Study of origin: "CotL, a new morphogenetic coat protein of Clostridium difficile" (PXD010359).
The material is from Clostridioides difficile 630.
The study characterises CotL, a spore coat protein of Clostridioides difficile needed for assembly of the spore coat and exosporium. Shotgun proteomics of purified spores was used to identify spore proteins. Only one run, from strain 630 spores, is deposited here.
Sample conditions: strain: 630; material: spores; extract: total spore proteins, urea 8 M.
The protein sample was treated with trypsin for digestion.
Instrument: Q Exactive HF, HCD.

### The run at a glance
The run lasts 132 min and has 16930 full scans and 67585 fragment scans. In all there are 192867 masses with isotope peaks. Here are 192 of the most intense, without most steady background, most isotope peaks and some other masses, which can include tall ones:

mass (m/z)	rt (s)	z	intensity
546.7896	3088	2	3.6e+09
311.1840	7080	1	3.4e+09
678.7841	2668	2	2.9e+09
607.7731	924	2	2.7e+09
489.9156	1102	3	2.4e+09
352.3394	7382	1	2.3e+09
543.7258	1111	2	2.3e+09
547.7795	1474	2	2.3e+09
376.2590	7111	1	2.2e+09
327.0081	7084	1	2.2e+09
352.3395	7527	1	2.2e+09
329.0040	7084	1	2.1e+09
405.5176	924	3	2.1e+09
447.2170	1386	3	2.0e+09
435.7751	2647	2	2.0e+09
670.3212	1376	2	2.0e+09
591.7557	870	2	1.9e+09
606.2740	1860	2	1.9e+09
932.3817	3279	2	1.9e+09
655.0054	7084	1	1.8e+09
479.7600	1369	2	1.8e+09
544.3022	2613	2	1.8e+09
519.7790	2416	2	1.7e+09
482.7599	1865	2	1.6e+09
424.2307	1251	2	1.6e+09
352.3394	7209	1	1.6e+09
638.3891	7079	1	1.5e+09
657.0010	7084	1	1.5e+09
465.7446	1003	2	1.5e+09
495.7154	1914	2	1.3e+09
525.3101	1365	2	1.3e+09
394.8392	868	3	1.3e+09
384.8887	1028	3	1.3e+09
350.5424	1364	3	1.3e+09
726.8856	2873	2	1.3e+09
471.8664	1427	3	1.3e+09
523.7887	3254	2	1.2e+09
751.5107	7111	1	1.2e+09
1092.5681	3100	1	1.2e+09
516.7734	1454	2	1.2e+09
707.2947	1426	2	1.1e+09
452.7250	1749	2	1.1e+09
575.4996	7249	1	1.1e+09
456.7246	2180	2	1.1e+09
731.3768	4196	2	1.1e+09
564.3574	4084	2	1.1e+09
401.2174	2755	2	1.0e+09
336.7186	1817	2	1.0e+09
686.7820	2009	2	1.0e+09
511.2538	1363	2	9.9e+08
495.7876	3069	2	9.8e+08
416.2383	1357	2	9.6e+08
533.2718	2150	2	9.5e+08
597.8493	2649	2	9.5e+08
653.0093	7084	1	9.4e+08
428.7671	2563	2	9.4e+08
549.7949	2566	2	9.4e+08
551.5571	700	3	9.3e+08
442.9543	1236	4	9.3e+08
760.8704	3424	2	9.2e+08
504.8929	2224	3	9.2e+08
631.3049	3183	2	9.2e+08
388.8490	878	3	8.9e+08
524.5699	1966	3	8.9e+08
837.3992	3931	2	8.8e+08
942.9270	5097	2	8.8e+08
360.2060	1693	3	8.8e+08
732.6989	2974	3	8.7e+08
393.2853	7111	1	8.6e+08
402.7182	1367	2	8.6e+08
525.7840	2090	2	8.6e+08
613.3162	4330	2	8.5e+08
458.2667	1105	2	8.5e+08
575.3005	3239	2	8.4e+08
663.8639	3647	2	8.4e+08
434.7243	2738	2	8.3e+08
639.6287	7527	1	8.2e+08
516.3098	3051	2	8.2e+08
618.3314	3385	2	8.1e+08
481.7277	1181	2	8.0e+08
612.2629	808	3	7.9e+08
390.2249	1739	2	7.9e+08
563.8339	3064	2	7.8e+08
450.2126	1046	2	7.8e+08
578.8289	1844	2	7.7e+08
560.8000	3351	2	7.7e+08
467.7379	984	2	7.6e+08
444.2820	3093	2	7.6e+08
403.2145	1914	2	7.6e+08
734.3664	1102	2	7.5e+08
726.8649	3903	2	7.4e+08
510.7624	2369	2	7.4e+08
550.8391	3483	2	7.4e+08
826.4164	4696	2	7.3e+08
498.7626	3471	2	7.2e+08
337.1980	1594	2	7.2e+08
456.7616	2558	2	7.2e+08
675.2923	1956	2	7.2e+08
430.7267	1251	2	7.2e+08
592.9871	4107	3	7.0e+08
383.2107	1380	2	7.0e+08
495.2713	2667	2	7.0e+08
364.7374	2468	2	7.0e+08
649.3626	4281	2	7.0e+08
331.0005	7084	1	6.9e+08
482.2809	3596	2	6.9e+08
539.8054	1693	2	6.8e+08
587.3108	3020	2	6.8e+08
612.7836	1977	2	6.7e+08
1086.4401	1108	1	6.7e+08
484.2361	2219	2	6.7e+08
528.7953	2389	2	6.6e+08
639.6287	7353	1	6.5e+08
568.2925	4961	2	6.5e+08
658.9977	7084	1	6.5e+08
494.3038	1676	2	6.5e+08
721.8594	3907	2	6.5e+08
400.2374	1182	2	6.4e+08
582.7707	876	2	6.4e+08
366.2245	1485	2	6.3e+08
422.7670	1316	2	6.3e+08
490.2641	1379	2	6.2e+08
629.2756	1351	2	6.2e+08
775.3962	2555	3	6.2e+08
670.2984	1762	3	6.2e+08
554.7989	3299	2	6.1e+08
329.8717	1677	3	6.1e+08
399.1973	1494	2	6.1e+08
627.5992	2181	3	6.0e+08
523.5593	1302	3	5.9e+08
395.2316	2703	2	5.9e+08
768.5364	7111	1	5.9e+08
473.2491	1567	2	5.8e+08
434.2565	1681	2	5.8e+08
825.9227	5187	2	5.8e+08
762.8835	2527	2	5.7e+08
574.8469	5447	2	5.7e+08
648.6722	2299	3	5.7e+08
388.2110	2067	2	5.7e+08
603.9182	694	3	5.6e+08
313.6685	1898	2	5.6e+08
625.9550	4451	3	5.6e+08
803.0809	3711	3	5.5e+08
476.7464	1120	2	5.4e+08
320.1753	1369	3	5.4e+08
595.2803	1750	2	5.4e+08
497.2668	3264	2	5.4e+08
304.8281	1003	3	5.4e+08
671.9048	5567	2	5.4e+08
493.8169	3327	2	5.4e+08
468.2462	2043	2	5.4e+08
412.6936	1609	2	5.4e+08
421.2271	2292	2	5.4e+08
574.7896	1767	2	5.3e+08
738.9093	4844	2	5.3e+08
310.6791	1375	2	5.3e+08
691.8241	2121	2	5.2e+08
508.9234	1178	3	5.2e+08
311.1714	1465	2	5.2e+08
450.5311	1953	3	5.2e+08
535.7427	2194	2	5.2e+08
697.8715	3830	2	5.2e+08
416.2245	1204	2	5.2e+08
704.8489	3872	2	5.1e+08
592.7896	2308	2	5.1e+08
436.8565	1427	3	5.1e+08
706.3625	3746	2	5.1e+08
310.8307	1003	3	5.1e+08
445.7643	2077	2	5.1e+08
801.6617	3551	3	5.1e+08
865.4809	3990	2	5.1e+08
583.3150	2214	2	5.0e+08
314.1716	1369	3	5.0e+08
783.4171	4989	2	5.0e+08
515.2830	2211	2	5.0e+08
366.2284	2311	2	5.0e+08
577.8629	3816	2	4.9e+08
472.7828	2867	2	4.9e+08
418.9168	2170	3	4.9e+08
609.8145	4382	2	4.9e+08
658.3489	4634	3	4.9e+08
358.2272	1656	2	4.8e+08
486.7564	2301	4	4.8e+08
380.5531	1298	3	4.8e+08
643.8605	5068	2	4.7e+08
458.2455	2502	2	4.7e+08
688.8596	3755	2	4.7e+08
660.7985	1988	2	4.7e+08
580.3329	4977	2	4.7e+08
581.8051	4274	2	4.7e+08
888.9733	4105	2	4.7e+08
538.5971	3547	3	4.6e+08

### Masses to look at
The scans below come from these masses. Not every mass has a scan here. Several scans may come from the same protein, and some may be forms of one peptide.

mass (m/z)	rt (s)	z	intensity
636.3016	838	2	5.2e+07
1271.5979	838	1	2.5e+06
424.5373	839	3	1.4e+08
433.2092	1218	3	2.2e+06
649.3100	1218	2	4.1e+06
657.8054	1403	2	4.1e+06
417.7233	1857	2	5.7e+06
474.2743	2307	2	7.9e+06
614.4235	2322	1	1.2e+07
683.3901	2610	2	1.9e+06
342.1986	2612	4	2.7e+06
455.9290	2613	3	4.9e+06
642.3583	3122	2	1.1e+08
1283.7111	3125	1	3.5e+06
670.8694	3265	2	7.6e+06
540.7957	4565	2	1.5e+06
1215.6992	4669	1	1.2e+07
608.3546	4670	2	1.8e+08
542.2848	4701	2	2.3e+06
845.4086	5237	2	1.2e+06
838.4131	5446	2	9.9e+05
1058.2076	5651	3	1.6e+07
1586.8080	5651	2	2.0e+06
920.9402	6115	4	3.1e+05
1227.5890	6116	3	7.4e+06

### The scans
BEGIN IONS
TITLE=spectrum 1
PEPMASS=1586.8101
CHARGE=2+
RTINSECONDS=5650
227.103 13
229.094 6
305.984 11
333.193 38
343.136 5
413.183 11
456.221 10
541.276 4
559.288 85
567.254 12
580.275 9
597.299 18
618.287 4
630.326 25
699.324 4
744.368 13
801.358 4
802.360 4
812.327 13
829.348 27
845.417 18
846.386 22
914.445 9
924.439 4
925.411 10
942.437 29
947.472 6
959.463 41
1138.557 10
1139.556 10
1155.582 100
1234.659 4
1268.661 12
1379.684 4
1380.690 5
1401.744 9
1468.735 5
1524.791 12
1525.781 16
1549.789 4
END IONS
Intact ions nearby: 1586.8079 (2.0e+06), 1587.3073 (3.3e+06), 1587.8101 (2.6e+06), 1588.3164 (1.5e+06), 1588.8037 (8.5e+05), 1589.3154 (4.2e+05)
Annotated peaks:
333.193  y2 +WK
559.288  y4 +PE
630.326  y5 +A
744.368  y6 +N
845.417  y7 +T
1155.582  y10 +PVN
1268.661  y11 +I
1524.791  y14 +GAQ
618.287  b5
846.386  b7 +NN
959.463  b8 +I
541.276  y4-H2O
1138.557  y10-NH3
1379.684  y12-NH3
829.348  b7-NH3
942.437  b8-NH3
227.103  int. PE
229.094  int. NN
343.136  int. NNN
413.183  int. PEW
456.221  int. NNNI
597.299  int. PVNTNA
1139.556  y10-NH3 M+1
1380.690  y12-NH3 M+1
Proposed peptide: IFDQNNNILYQATLGAQIPVNTNAPEWK
Match probability: 0.90

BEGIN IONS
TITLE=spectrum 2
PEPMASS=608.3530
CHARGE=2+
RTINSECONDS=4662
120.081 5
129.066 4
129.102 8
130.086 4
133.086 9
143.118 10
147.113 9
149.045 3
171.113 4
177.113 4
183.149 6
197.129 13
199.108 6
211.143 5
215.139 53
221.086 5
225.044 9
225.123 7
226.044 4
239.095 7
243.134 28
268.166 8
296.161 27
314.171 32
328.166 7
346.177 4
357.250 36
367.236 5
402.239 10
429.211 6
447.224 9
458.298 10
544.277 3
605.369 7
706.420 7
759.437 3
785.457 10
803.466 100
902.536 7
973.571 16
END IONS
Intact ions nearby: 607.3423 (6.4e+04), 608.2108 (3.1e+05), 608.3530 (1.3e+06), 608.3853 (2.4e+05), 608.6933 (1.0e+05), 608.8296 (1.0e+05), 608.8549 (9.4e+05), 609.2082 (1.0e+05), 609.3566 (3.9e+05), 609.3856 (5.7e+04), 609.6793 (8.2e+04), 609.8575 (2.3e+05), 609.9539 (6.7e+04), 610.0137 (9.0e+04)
Annotated peaks:
147.113  y1 +K
357.250  y3 +PI
458.298  y4 +T
605.369  y5 +F
706.420  y6 +T
803.466  y7 +P
402.239  y7++
902.536  y8 +V
973.571  y9 +A
243.134  b2 +EI
314.171  b3 +A
129.102  y1-H2O
130.086  y1-NH3
785.457  y7-H2O
225.123  b2-H2O
296.161  b3-H2O
215.139  a2
143.118  int. AV-CO
171.113  int. AV
183.149  int. PI-CO
197.129  int. VP
199.108  int. PT
211.143  int. PI
268.166  int. AVP
328.166  int. PTF-H2O
346.177  int. PTF
447.224  int. PTFT
544.277  int. PTFTP
120.081  F immonium
Proposed peptide: EIAVPTFTPIK
Match probability: 0.99

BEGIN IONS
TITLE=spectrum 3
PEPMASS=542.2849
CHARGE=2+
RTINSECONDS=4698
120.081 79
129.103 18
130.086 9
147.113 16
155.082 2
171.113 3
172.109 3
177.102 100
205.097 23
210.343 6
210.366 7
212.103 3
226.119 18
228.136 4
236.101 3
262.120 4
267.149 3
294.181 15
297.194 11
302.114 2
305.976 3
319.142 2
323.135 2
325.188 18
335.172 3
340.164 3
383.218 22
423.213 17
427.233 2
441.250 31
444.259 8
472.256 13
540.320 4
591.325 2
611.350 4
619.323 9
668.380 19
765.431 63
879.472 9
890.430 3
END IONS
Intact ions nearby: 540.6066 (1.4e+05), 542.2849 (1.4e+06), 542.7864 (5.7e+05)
Annotated peaks:
147.113  y1 +K
294.181  y2 +F
441.250  y3 +F
540.320  y4 +V
611.350  y5 +A
668.380  y6 +G
765.431  y7 +P
383.218  y7++
879.472  y8 +N
205.097  b2 +GF
319.142  b3 +N
129.103  y1-H2O
130.086  y1-NH3
302.114  b3-NH3
177.102  a2
155.082  int. PG
171.113  int. AV
212.103  int. NP
226.119  int. PGA
228.136  int. GAV
262.120  int. FN
325.188  int. PGAV
340.164  int. NPGA
472.256  int. PGAVF
619.323  int. PGAVFF
120.081  F immonium
Proposed peptide: GFNPGAVFFK
Match probability: 0.99

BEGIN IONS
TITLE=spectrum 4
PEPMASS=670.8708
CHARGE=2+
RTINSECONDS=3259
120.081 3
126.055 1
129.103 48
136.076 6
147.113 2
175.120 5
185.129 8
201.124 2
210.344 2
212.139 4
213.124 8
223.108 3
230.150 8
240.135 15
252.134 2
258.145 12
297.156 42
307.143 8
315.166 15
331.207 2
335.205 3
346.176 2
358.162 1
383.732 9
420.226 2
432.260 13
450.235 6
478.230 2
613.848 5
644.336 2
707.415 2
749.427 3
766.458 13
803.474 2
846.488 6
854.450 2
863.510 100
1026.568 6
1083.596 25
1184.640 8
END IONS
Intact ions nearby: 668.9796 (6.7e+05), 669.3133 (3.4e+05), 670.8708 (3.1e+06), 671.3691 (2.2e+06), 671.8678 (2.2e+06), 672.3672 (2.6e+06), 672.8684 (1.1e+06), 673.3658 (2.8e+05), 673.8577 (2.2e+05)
Annotated peaks:
175.120  y1 +R
331.207  y3 +GV
335.205  y6++ +PQL
766.458  y7 +P
383.732  y7++
863.510  y8 +P
432.260  y8++
1026.568  y9 +Y
1083.596  y10 +G
1184.640  y11 +T
258.145  b2 +[+57.0215]-VT
315.166  b3 +G
478.230  b4 +Y
749.427  y7-NH3
846.488  y8-NH3
240.135  b2-H2O
297.156  b3-H2O
129.103  a1
230.150  a2
450.235  a4
420.226  int. PPPQ
136.076  Y immonium
Proposed peptide: [+57.0215]-VTGYPPPQLGVR
Match probability: 0.85
Competing matches: something else 0.15

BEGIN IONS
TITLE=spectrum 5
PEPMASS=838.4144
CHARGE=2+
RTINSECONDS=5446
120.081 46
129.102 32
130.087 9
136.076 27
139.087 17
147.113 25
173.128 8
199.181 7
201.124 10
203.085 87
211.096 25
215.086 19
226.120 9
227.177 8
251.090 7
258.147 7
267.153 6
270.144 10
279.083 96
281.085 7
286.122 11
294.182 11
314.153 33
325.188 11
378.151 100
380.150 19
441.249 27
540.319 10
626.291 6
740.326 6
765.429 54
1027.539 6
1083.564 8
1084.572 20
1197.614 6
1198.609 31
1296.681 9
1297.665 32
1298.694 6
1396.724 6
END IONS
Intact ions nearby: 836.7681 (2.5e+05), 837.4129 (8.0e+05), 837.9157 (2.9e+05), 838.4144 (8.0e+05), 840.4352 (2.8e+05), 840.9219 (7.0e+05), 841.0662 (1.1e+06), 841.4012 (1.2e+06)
Annotated peaks:
147.113  y1 +K
294.182  y2 +F
441.249  y3 +F
540.319  y4 +V
765.429  y7 +PGA
1083.564  y10 +GFN
1297.665  y12 +VN[+0.9840]
1396.724  y13 +V
279.083  b2 +M[+15.9949]M
378.151  b3 +V
129.102  y1-H2O
130.087  y1-NH3
215.086  b2-CH4SO
314.153  b3-CH4SO
251.090  a2
226.120  int. PGA
325.188  int. PGAV
120.081  F immonium
1084.572  y10 M+1
Proposed peptide: M[+15.9949]MVVN[+0.9840]GFNPGAVFFK isolated at M+1
Match probability: 0.35
Competing matches: M[+15.9949]MVVNGFNPGAVFFK isolated at M+2 0.25; MM[+15.9949]VVNGFNPGAVFFK isolated at M+2 0.25

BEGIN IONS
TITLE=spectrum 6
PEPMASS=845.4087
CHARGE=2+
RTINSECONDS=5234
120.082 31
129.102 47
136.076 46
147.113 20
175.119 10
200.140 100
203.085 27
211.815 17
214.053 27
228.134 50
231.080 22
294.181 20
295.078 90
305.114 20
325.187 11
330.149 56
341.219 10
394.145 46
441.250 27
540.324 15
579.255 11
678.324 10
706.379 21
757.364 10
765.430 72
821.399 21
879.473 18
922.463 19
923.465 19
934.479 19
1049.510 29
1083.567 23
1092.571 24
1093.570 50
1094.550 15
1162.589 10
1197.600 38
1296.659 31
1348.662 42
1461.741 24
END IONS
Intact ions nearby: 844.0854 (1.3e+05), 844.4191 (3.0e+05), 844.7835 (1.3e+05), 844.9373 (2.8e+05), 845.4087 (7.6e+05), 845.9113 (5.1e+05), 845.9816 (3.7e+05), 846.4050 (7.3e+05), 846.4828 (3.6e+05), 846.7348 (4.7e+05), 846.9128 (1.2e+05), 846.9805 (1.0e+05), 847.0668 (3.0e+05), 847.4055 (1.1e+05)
Compared with scan 3, this peptide measures about 606.25 Da heavier. Recurring here: that scan's y1, y2, y3, y4, y7 and y8.
Annotated peaks:
147.113  y1 +K
294.181  y2 +F
441.250  y3 +F
540.324  y4 +V
765.430  y7 +PGA
879.473  y8 +N
1083.567  y10 +GF
1197.600  y11 +N
1296.659  y12 +V
295.078  b2 +M[+15.9949]M[+15.9949]
394.145  b3 +V
129.102  y1-H2O
231.080  b2-CH4SO
330.149  b3-CH4SO
228.134  int. GAV
325.187  int. PGAV
120.082  F immonium
Proposed peptide: M[+15.9949]M[+15.9949]VVNGFNPGAVFFK
Match probability: 0.99

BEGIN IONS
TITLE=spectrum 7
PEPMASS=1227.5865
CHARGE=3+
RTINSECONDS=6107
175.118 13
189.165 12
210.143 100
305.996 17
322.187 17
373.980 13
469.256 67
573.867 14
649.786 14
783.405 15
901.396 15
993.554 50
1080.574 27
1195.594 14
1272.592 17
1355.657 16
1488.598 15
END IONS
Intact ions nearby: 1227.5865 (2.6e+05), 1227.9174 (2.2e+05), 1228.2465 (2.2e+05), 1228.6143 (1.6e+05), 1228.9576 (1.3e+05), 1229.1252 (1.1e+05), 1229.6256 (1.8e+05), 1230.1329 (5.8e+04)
Annotated peaks:
175.118  y1 +R
322.187  y2 +F
469.256  y3 +F
783.405  y6 +TNV
993.554  y8 +PL
1080.574  y9 +S
1195.594  y10 +D
1355.657  y11 +C[+57.0215]
901.396  b9-NH3
Proposed peptide: TSNTETANVGDIITYTVTLDNTC[+57.0215]DSPLTNVFFR isolated at M+1
Match probability: 0.85
Competing matches: something else 0.15

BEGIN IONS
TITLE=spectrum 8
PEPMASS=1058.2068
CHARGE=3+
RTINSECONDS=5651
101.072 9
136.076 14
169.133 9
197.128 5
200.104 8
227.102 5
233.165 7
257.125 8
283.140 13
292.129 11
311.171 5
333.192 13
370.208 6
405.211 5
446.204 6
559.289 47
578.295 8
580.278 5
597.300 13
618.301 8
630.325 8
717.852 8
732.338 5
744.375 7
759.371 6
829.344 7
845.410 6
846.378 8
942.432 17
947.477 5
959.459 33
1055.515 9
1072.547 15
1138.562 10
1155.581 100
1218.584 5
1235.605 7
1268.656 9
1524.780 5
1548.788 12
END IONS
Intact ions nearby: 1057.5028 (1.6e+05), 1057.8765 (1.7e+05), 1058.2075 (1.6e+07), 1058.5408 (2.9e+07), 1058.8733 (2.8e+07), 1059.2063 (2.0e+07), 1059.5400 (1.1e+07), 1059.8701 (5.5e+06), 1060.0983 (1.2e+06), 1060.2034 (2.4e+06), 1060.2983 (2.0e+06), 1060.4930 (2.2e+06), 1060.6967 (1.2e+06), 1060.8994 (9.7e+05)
The same neutral mass as scan 1, at another charge and at about the same time. Shared peaks include that scan's y2, y4, y5, y6, y7, y10, y11 and y14.
Annotated peaks:
333.192  y2 +WK
559.289  y4 +PE
630.325  y5 +A
744.375  y6 +N
845.410  y7 +T
1155.581  y10 +PVN
578.295  y10++
1268.656  y11 +I
1524.780  y14 +GAQ
732.338  b6
846.378  b7 +N
959.459  b8 +I
1072.547  b9 +L
1235.605  b10 +Y
1138.562  y10-NH3
829.344  b7-NH3
942.432  b8-NH3
1055.515  b9-NH3
1218.584  b10-NH3
233.165  a2
169.133  int. PV-CO
197.128  int. PV
200.104  int. QA
227.102  int. PE
257.125  int. GAQ
283.140  int. NAP
292.129  int. YQ
311.171  int. PVN
370.208  int. LGAQ
405.211  int. LYQ
597.300  int. PVNTNA
101.072  Q immonium
136.076  Y immonium
Proposed peptide: IFDQNNNILYQATLGAQIPVNTNAPEWK
Match probability: 0.90

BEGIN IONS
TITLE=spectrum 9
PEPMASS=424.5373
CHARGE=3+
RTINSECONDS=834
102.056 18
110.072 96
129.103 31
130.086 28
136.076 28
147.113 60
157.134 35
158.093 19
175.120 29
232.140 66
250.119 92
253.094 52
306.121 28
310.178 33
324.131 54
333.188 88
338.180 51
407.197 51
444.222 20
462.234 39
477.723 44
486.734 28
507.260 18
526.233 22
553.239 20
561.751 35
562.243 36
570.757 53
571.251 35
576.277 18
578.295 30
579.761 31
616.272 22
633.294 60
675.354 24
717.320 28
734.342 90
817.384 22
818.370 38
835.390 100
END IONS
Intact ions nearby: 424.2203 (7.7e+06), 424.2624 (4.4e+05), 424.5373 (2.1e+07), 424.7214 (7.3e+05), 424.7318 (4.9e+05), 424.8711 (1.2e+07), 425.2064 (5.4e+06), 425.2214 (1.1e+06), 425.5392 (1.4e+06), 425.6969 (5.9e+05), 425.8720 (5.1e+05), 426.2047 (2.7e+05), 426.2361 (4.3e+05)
Annotated peaks:
175.120  y1 +R
232.140  y2 +G
333.188  y3 +T
462.234  y4 +E
576.277  y5 +N
633.294  y6 +G
734.342  y7 +T
835.390  y8 +T
486.734  y9++ +H
579.761  y11++ +AD
158.093  y1-NH3
444.222  y4-H2O
616.272  y6-NH3
717.320  y7-NH3
817.384  y8-H2O
818.370  y8-NH3
477.723  y9-H2O++
570.757  y11-H2O++
571.251  y11-NH3++
157.134  a2
253.094  int. DH
324.131  int. ADH
102.056  E immonium
110.072  H immonium
Proposed peptide: IADHTTGNETGR
Match probability: 0.99

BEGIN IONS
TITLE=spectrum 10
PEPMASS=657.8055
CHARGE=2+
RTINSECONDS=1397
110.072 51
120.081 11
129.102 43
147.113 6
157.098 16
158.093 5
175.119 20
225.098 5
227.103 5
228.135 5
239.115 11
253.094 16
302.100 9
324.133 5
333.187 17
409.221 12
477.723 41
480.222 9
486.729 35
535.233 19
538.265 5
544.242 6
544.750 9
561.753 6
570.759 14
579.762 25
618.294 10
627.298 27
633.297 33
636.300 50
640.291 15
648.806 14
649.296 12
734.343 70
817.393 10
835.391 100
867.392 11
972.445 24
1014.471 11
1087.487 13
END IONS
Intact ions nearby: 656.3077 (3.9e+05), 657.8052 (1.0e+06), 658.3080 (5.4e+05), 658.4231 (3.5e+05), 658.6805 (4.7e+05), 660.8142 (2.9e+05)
Relative to scan 9, this peptide measures about 43.01 Da heavier. The peaks in common include scan 9's y1, y3, y6, y7, y8, y9++ and y11++.
Annotated peaks:
175.119  y1 +R
333.187  y3 +TG
633.297  y6 +GNE
734.343  y7 +T
835.391  y8 +T
972.445  y9 +H
486.729  y9++
1087.487  y10 +D
544.242  y10++
579.762  y11++ +A
157.098  b1 +[+43.0058]-I
228.135  b2 +A
480.222  b4 +DH
158.093  y1-NH3
477.723  y9-H2O++
535.233  y10-H2O++
129.102  a1
648.806  precursor-H2O++
649.296  precursor-NH3++
225.098  int. DH-CO
239.115  int. HT
253.094  int. DH
324.133  int. ADH
110.072  H immonium
Proposed peptide: [+43.0058]-IADHTTGNETGR
Match probability: 0.85
Competing matches: something else 0.15

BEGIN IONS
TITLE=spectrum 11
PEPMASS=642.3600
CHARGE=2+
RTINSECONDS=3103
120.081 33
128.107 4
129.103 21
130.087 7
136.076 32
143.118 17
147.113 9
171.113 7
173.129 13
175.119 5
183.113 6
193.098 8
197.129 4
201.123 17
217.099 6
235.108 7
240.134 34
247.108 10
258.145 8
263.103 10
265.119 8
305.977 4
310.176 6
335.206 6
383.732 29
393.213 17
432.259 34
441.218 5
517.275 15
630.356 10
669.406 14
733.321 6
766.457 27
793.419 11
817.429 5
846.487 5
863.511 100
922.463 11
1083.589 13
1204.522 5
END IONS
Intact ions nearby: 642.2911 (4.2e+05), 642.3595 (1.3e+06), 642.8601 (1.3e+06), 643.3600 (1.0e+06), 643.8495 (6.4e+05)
Against scan 4, the neutral mass is about 57.02 Da lighter. The peaks in common include that scan's y1, y6++, y7, y7++, y8, y8++ and y10. Shifted by that mass: scan 4's b2 to 201.123, b3 to 258.145.
Annotated peaks:
175.119  y1 +R
669.406  y6
335.206  y6++
766.457  y7 +P
383.732  y7++
863.511  y8 +P
432.259  y8++
1083.589  y10 +GY
201.123  b2 +VT
258.145  b3 +G
846.487  y8-NH3
183.113  b2-H2O
240.134  b3-H2O
173.129  a2
143.118  int. LG-CO
171.113  int. LG
136.076  Y immonium
Proposed peptide: VTGYPPPQLGVR
Match probability: 0.99

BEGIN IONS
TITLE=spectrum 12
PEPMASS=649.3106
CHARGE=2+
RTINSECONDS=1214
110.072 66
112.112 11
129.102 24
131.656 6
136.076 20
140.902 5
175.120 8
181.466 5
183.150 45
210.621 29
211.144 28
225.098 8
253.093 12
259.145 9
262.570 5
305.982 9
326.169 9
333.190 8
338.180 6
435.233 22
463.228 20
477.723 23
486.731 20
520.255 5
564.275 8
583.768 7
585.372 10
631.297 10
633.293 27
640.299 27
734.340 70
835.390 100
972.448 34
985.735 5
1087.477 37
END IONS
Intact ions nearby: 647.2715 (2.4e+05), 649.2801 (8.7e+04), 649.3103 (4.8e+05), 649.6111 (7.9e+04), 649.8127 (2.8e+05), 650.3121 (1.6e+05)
Compared with scan 9, this peptide measures about 26.02 Da heavier. Shared peaks include scan 9's y1, y3, y6, y7, y8 and y9++.
Annotated peaks:
175.120  y1 +R
333.190  y3 +TG
633.293  y6 +GNE
734.340  y7 +T
835.390  y8 +T
972.448  y9 +H
486.731  y9++
1087.477  y10 +D
211.144  b2 +[+26.0157]-IA
326.169  b3 +D
463.228  b4 +H
564.275  b5 +T
477.723  y9-H2O++
112.112  a1
183.150  a2
435.233  a4
640.299  precursor-H2O++
225.098  int. DH-CO
253.093  int. DH
110.072  H immonium
Proposed peptide: [+26.0157]-IADHTTGNETGR
Match probability: 0.85
Competing matches: something else 0.15

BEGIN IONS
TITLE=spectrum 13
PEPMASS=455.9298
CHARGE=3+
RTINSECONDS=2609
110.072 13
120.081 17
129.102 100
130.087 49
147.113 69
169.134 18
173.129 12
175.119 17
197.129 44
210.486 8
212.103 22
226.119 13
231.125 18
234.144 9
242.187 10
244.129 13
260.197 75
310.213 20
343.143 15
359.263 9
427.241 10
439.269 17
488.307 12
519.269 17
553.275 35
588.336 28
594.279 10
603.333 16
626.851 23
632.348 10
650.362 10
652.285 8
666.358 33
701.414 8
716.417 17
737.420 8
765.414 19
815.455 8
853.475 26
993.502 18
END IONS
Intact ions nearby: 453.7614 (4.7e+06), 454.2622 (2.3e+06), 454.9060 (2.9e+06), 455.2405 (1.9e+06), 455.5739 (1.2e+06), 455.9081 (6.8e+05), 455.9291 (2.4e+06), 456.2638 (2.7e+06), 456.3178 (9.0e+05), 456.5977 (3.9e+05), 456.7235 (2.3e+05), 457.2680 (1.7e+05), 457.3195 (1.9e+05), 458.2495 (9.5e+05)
Annotated peaks:
147.113  y1 +K
260.197  y2 +I
488.307  y4 +VE
603.333  y5 +D
716.417  y6 +I
853.475  y7 +H
427.241  y7++
626.851  y11++
650.362  b6
129.102  y1-H2O
130.087  y1-NH3
632.348  b6-H2O
242.187  a3
110.072  H immonium
Proposed peptide: LGVDKHIDVEIK
Match probability: 0.99

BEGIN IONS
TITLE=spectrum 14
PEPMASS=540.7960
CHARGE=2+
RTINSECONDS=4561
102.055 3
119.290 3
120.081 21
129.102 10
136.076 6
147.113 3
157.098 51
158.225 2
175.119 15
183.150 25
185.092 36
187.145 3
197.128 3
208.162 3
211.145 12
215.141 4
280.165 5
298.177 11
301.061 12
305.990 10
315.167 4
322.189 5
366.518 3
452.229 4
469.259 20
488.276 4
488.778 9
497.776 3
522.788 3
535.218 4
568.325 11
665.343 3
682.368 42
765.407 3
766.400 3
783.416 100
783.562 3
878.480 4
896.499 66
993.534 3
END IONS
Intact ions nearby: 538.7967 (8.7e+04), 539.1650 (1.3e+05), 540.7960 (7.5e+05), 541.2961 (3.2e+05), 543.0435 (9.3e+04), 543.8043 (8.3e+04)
Annotated peaks:
175.119  y1 +R
322.189  y2 +F
469.259  y3 +F
568.325  y4 +V
682.368  y5 +N
783.416  y6 +T
896.499  y7 +L
185.092  b2 +SP
298.177  b3 +L
452.229  y3-NH3
665.343  y5-NH3
765.407  y6-H2O
488.276  y8-H2O++
280.165  b3-H2O
157.098  a2
183.150  int. PL-CO
187.145  int. LT-CO
197.128  int. LT-H2O
211.145  int. PL
215.141  int. LT
315.167  int. TNV
120.081  F immonium
Proposed peptide: SPLTNVFFR
Match probability: 0.99

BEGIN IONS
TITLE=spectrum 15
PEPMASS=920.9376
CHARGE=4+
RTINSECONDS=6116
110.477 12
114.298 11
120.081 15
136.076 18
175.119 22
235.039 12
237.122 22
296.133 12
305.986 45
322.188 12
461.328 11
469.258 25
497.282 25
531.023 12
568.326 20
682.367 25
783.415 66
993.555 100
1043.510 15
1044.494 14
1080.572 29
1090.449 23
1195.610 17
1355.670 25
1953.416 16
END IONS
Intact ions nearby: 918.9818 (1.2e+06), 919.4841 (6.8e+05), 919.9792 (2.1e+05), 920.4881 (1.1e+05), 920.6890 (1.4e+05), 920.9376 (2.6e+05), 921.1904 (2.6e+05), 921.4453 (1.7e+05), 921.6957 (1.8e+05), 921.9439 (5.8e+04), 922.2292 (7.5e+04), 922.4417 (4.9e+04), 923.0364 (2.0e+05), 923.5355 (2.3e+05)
Annotated peaks:
175.119  y1 +R
322.188  y2 +F
469.258  y3 +F
568.326  y4 +V
682.367  y5 +N
783.415  y6 +T
993.555  y8 +PL
497.282  y8++
1080.572  y9 +S
1195.610  y10 +D
120.081  F immonium
136.076  Y immonium
Proposed peptide: TSNTETANVGDIITYTVTLDN[+0.9840]TC[+57.0215]DSPLTNVFFR
Match probability: 0.45
Competing matches: TSNTETANVGDIITYTVTLDNTC[+57.0215]DSPLTNVFFR isolated at M+1 0.15; TSN[+0.9840]TETANVGDIITYTVTLDNTC[+57.0215]DSPLTNVFFR 0.10; TSNTETAN[+0.9840]VGDIITYTVTLDNTC[+57.0215]DSPLTNVFFR 0.10
The 1 Da shift has two readings: isotope or deamidation.

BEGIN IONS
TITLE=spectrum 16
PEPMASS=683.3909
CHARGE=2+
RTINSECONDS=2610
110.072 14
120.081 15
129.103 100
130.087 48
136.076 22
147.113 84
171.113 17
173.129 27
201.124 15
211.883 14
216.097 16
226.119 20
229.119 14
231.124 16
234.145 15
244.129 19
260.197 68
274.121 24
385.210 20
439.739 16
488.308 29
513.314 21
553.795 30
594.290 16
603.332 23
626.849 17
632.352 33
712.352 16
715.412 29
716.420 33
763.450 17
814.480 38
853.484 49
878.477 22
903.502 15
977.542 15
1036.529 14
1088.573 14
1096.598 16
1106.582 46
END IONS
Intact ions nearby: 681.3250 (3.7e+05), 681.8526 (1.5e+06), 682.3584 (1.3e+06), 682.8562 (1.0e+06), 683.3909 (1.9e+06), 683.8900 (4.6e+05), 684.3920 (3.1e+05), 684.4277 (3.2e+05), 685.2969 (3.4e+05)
The same neutral mass as scan 13, in a different charge state and at about the same time. Shared peaks include that scan's y1, y2, y4, y5, y6, y7 and y11++.
Annotated peaks:
147.113  y1 +K
260.197  y2 +I
488.308  y4 +VE
603.332  y5 +D
716.420  y6 +I
853.484  y7 +H
1096.598  y9 +DK
626.849  y11++ +GV
171.113  b2 +LG
385.210  b4 +VD
763.450  b7 +KHI
878.477  b8 +D
439.739  b8++
977.542  b9 +V
1106.582  b10 +E
553.795  b10++
129.103  y1-H2O
130.087  y1-NH3
632.352  b6-H2O
1088.573  b10-H2O
201.124  int. ID-CO
229.119  int. ID
244.129  int. DK
110.072  H immonium
Proposed peptide: LGVDKHIDVEIK
Match probability: 0.99

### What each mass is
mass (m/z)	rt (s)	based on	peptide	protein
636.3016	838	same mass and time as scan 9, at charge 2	IADHTTGNETGR	Cell surface protein (A0A381IAG4)
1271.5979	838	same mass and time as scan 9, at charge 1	IADHTTGNETGR	Cell surface protein (A0A381IAG4)
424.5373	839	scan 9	IADHTTGNETGR	Cell surface protein (A0A381IAG4)
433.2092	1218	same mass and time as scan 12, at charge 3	[+26.0157]-IADHTTGNETGR	Cell surface protein (A0A381IAG4)
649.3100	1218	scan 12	[+26.0157]-IADHTTGNETGR	Cell surface protein (A0A381IAG4)
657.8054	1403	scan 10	[+43.0058]-IADHTTGNETGR	Cell surface protein (A0A381IAG4)
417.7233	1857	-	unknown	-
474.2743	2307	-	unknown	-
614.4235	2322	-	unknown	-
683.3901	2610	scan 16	LGVDKHIDVEIK	Cell surface protein (A0A381IAG4)
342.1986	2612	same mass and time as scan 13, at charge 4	LGVDKHIDVEIK	Cell surface protein (A0A381IAG4)
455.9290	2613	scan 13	LGVDKHIDVEIK	Cell surface protein (A0A381IAG4)
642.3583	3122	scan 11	VTGYPPPQLGVR	Cell surface protein (A0A381IAG4)
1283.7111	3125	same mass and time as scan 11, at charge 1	VTGYPPPQLGVR	Cell surface protein (A0A381IAG4)
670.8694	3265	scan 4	[+57.0215]-VTGYPPPQLGVR	Cell surface protein (A0A381IAG4)
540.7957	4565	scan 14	SPLTNVFFR	Cell surface protein (A0A381IAG4)
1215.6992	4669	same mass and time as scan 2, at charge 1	EIAVPTFTPIK	Cell surface protein (A0A381IAG4)
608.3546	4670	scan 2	EIAVPTFTPIK	Cell surface protein (A0A381IAG4)
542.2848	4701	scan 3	GFNPGAVFFK	Cell surface protein (A0A381IAG4)
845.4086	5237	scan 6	M[+15.9949]M[+15.9949]VVNGFNPGAVFFK	Cell surface protein (A0A381IAG4)
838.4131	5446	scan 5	M[+15.9949]MVVN[+0.9840]GFNPGAVFFK isolated at M+1 (modification uncertain)	Cell surface protein (A0A381IAG4)
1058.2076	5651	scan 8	IFDQNNNILYQATLGAQIPVNTNAPEWK	Cell surface protein (A0A381IAG4)
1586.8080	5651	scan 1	IFDQNNNILYQATLGAQIPVNTNAPEWK	Cell surface protein (A0A381IAG4)
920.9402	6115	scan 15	TSNTETANVGDIITYTVTLDN[+0.9840]TC[+57.0215]DSPLTNVFFR (uncertain)	Cell surface protein (A0A381IAG4)
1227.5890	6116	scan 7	TSNTETANVGDIITYTVTLDNTC[+57.0215]DSPLTNVFFR isolated at M+1	Cell surface protein (A0A381IAG4)

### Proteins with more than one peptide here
- Scans 1, 2, 3, 4, 5, 6, 7, 8, 9, 10, 11, 12, 13, 14, 15 and 16: 9 peptides of Cell surface protein (NCTC13307_02391, A0A381IAG4). These scans cover residues 226-252, 275-314, 353-396 and 421-432 of its 513 residues.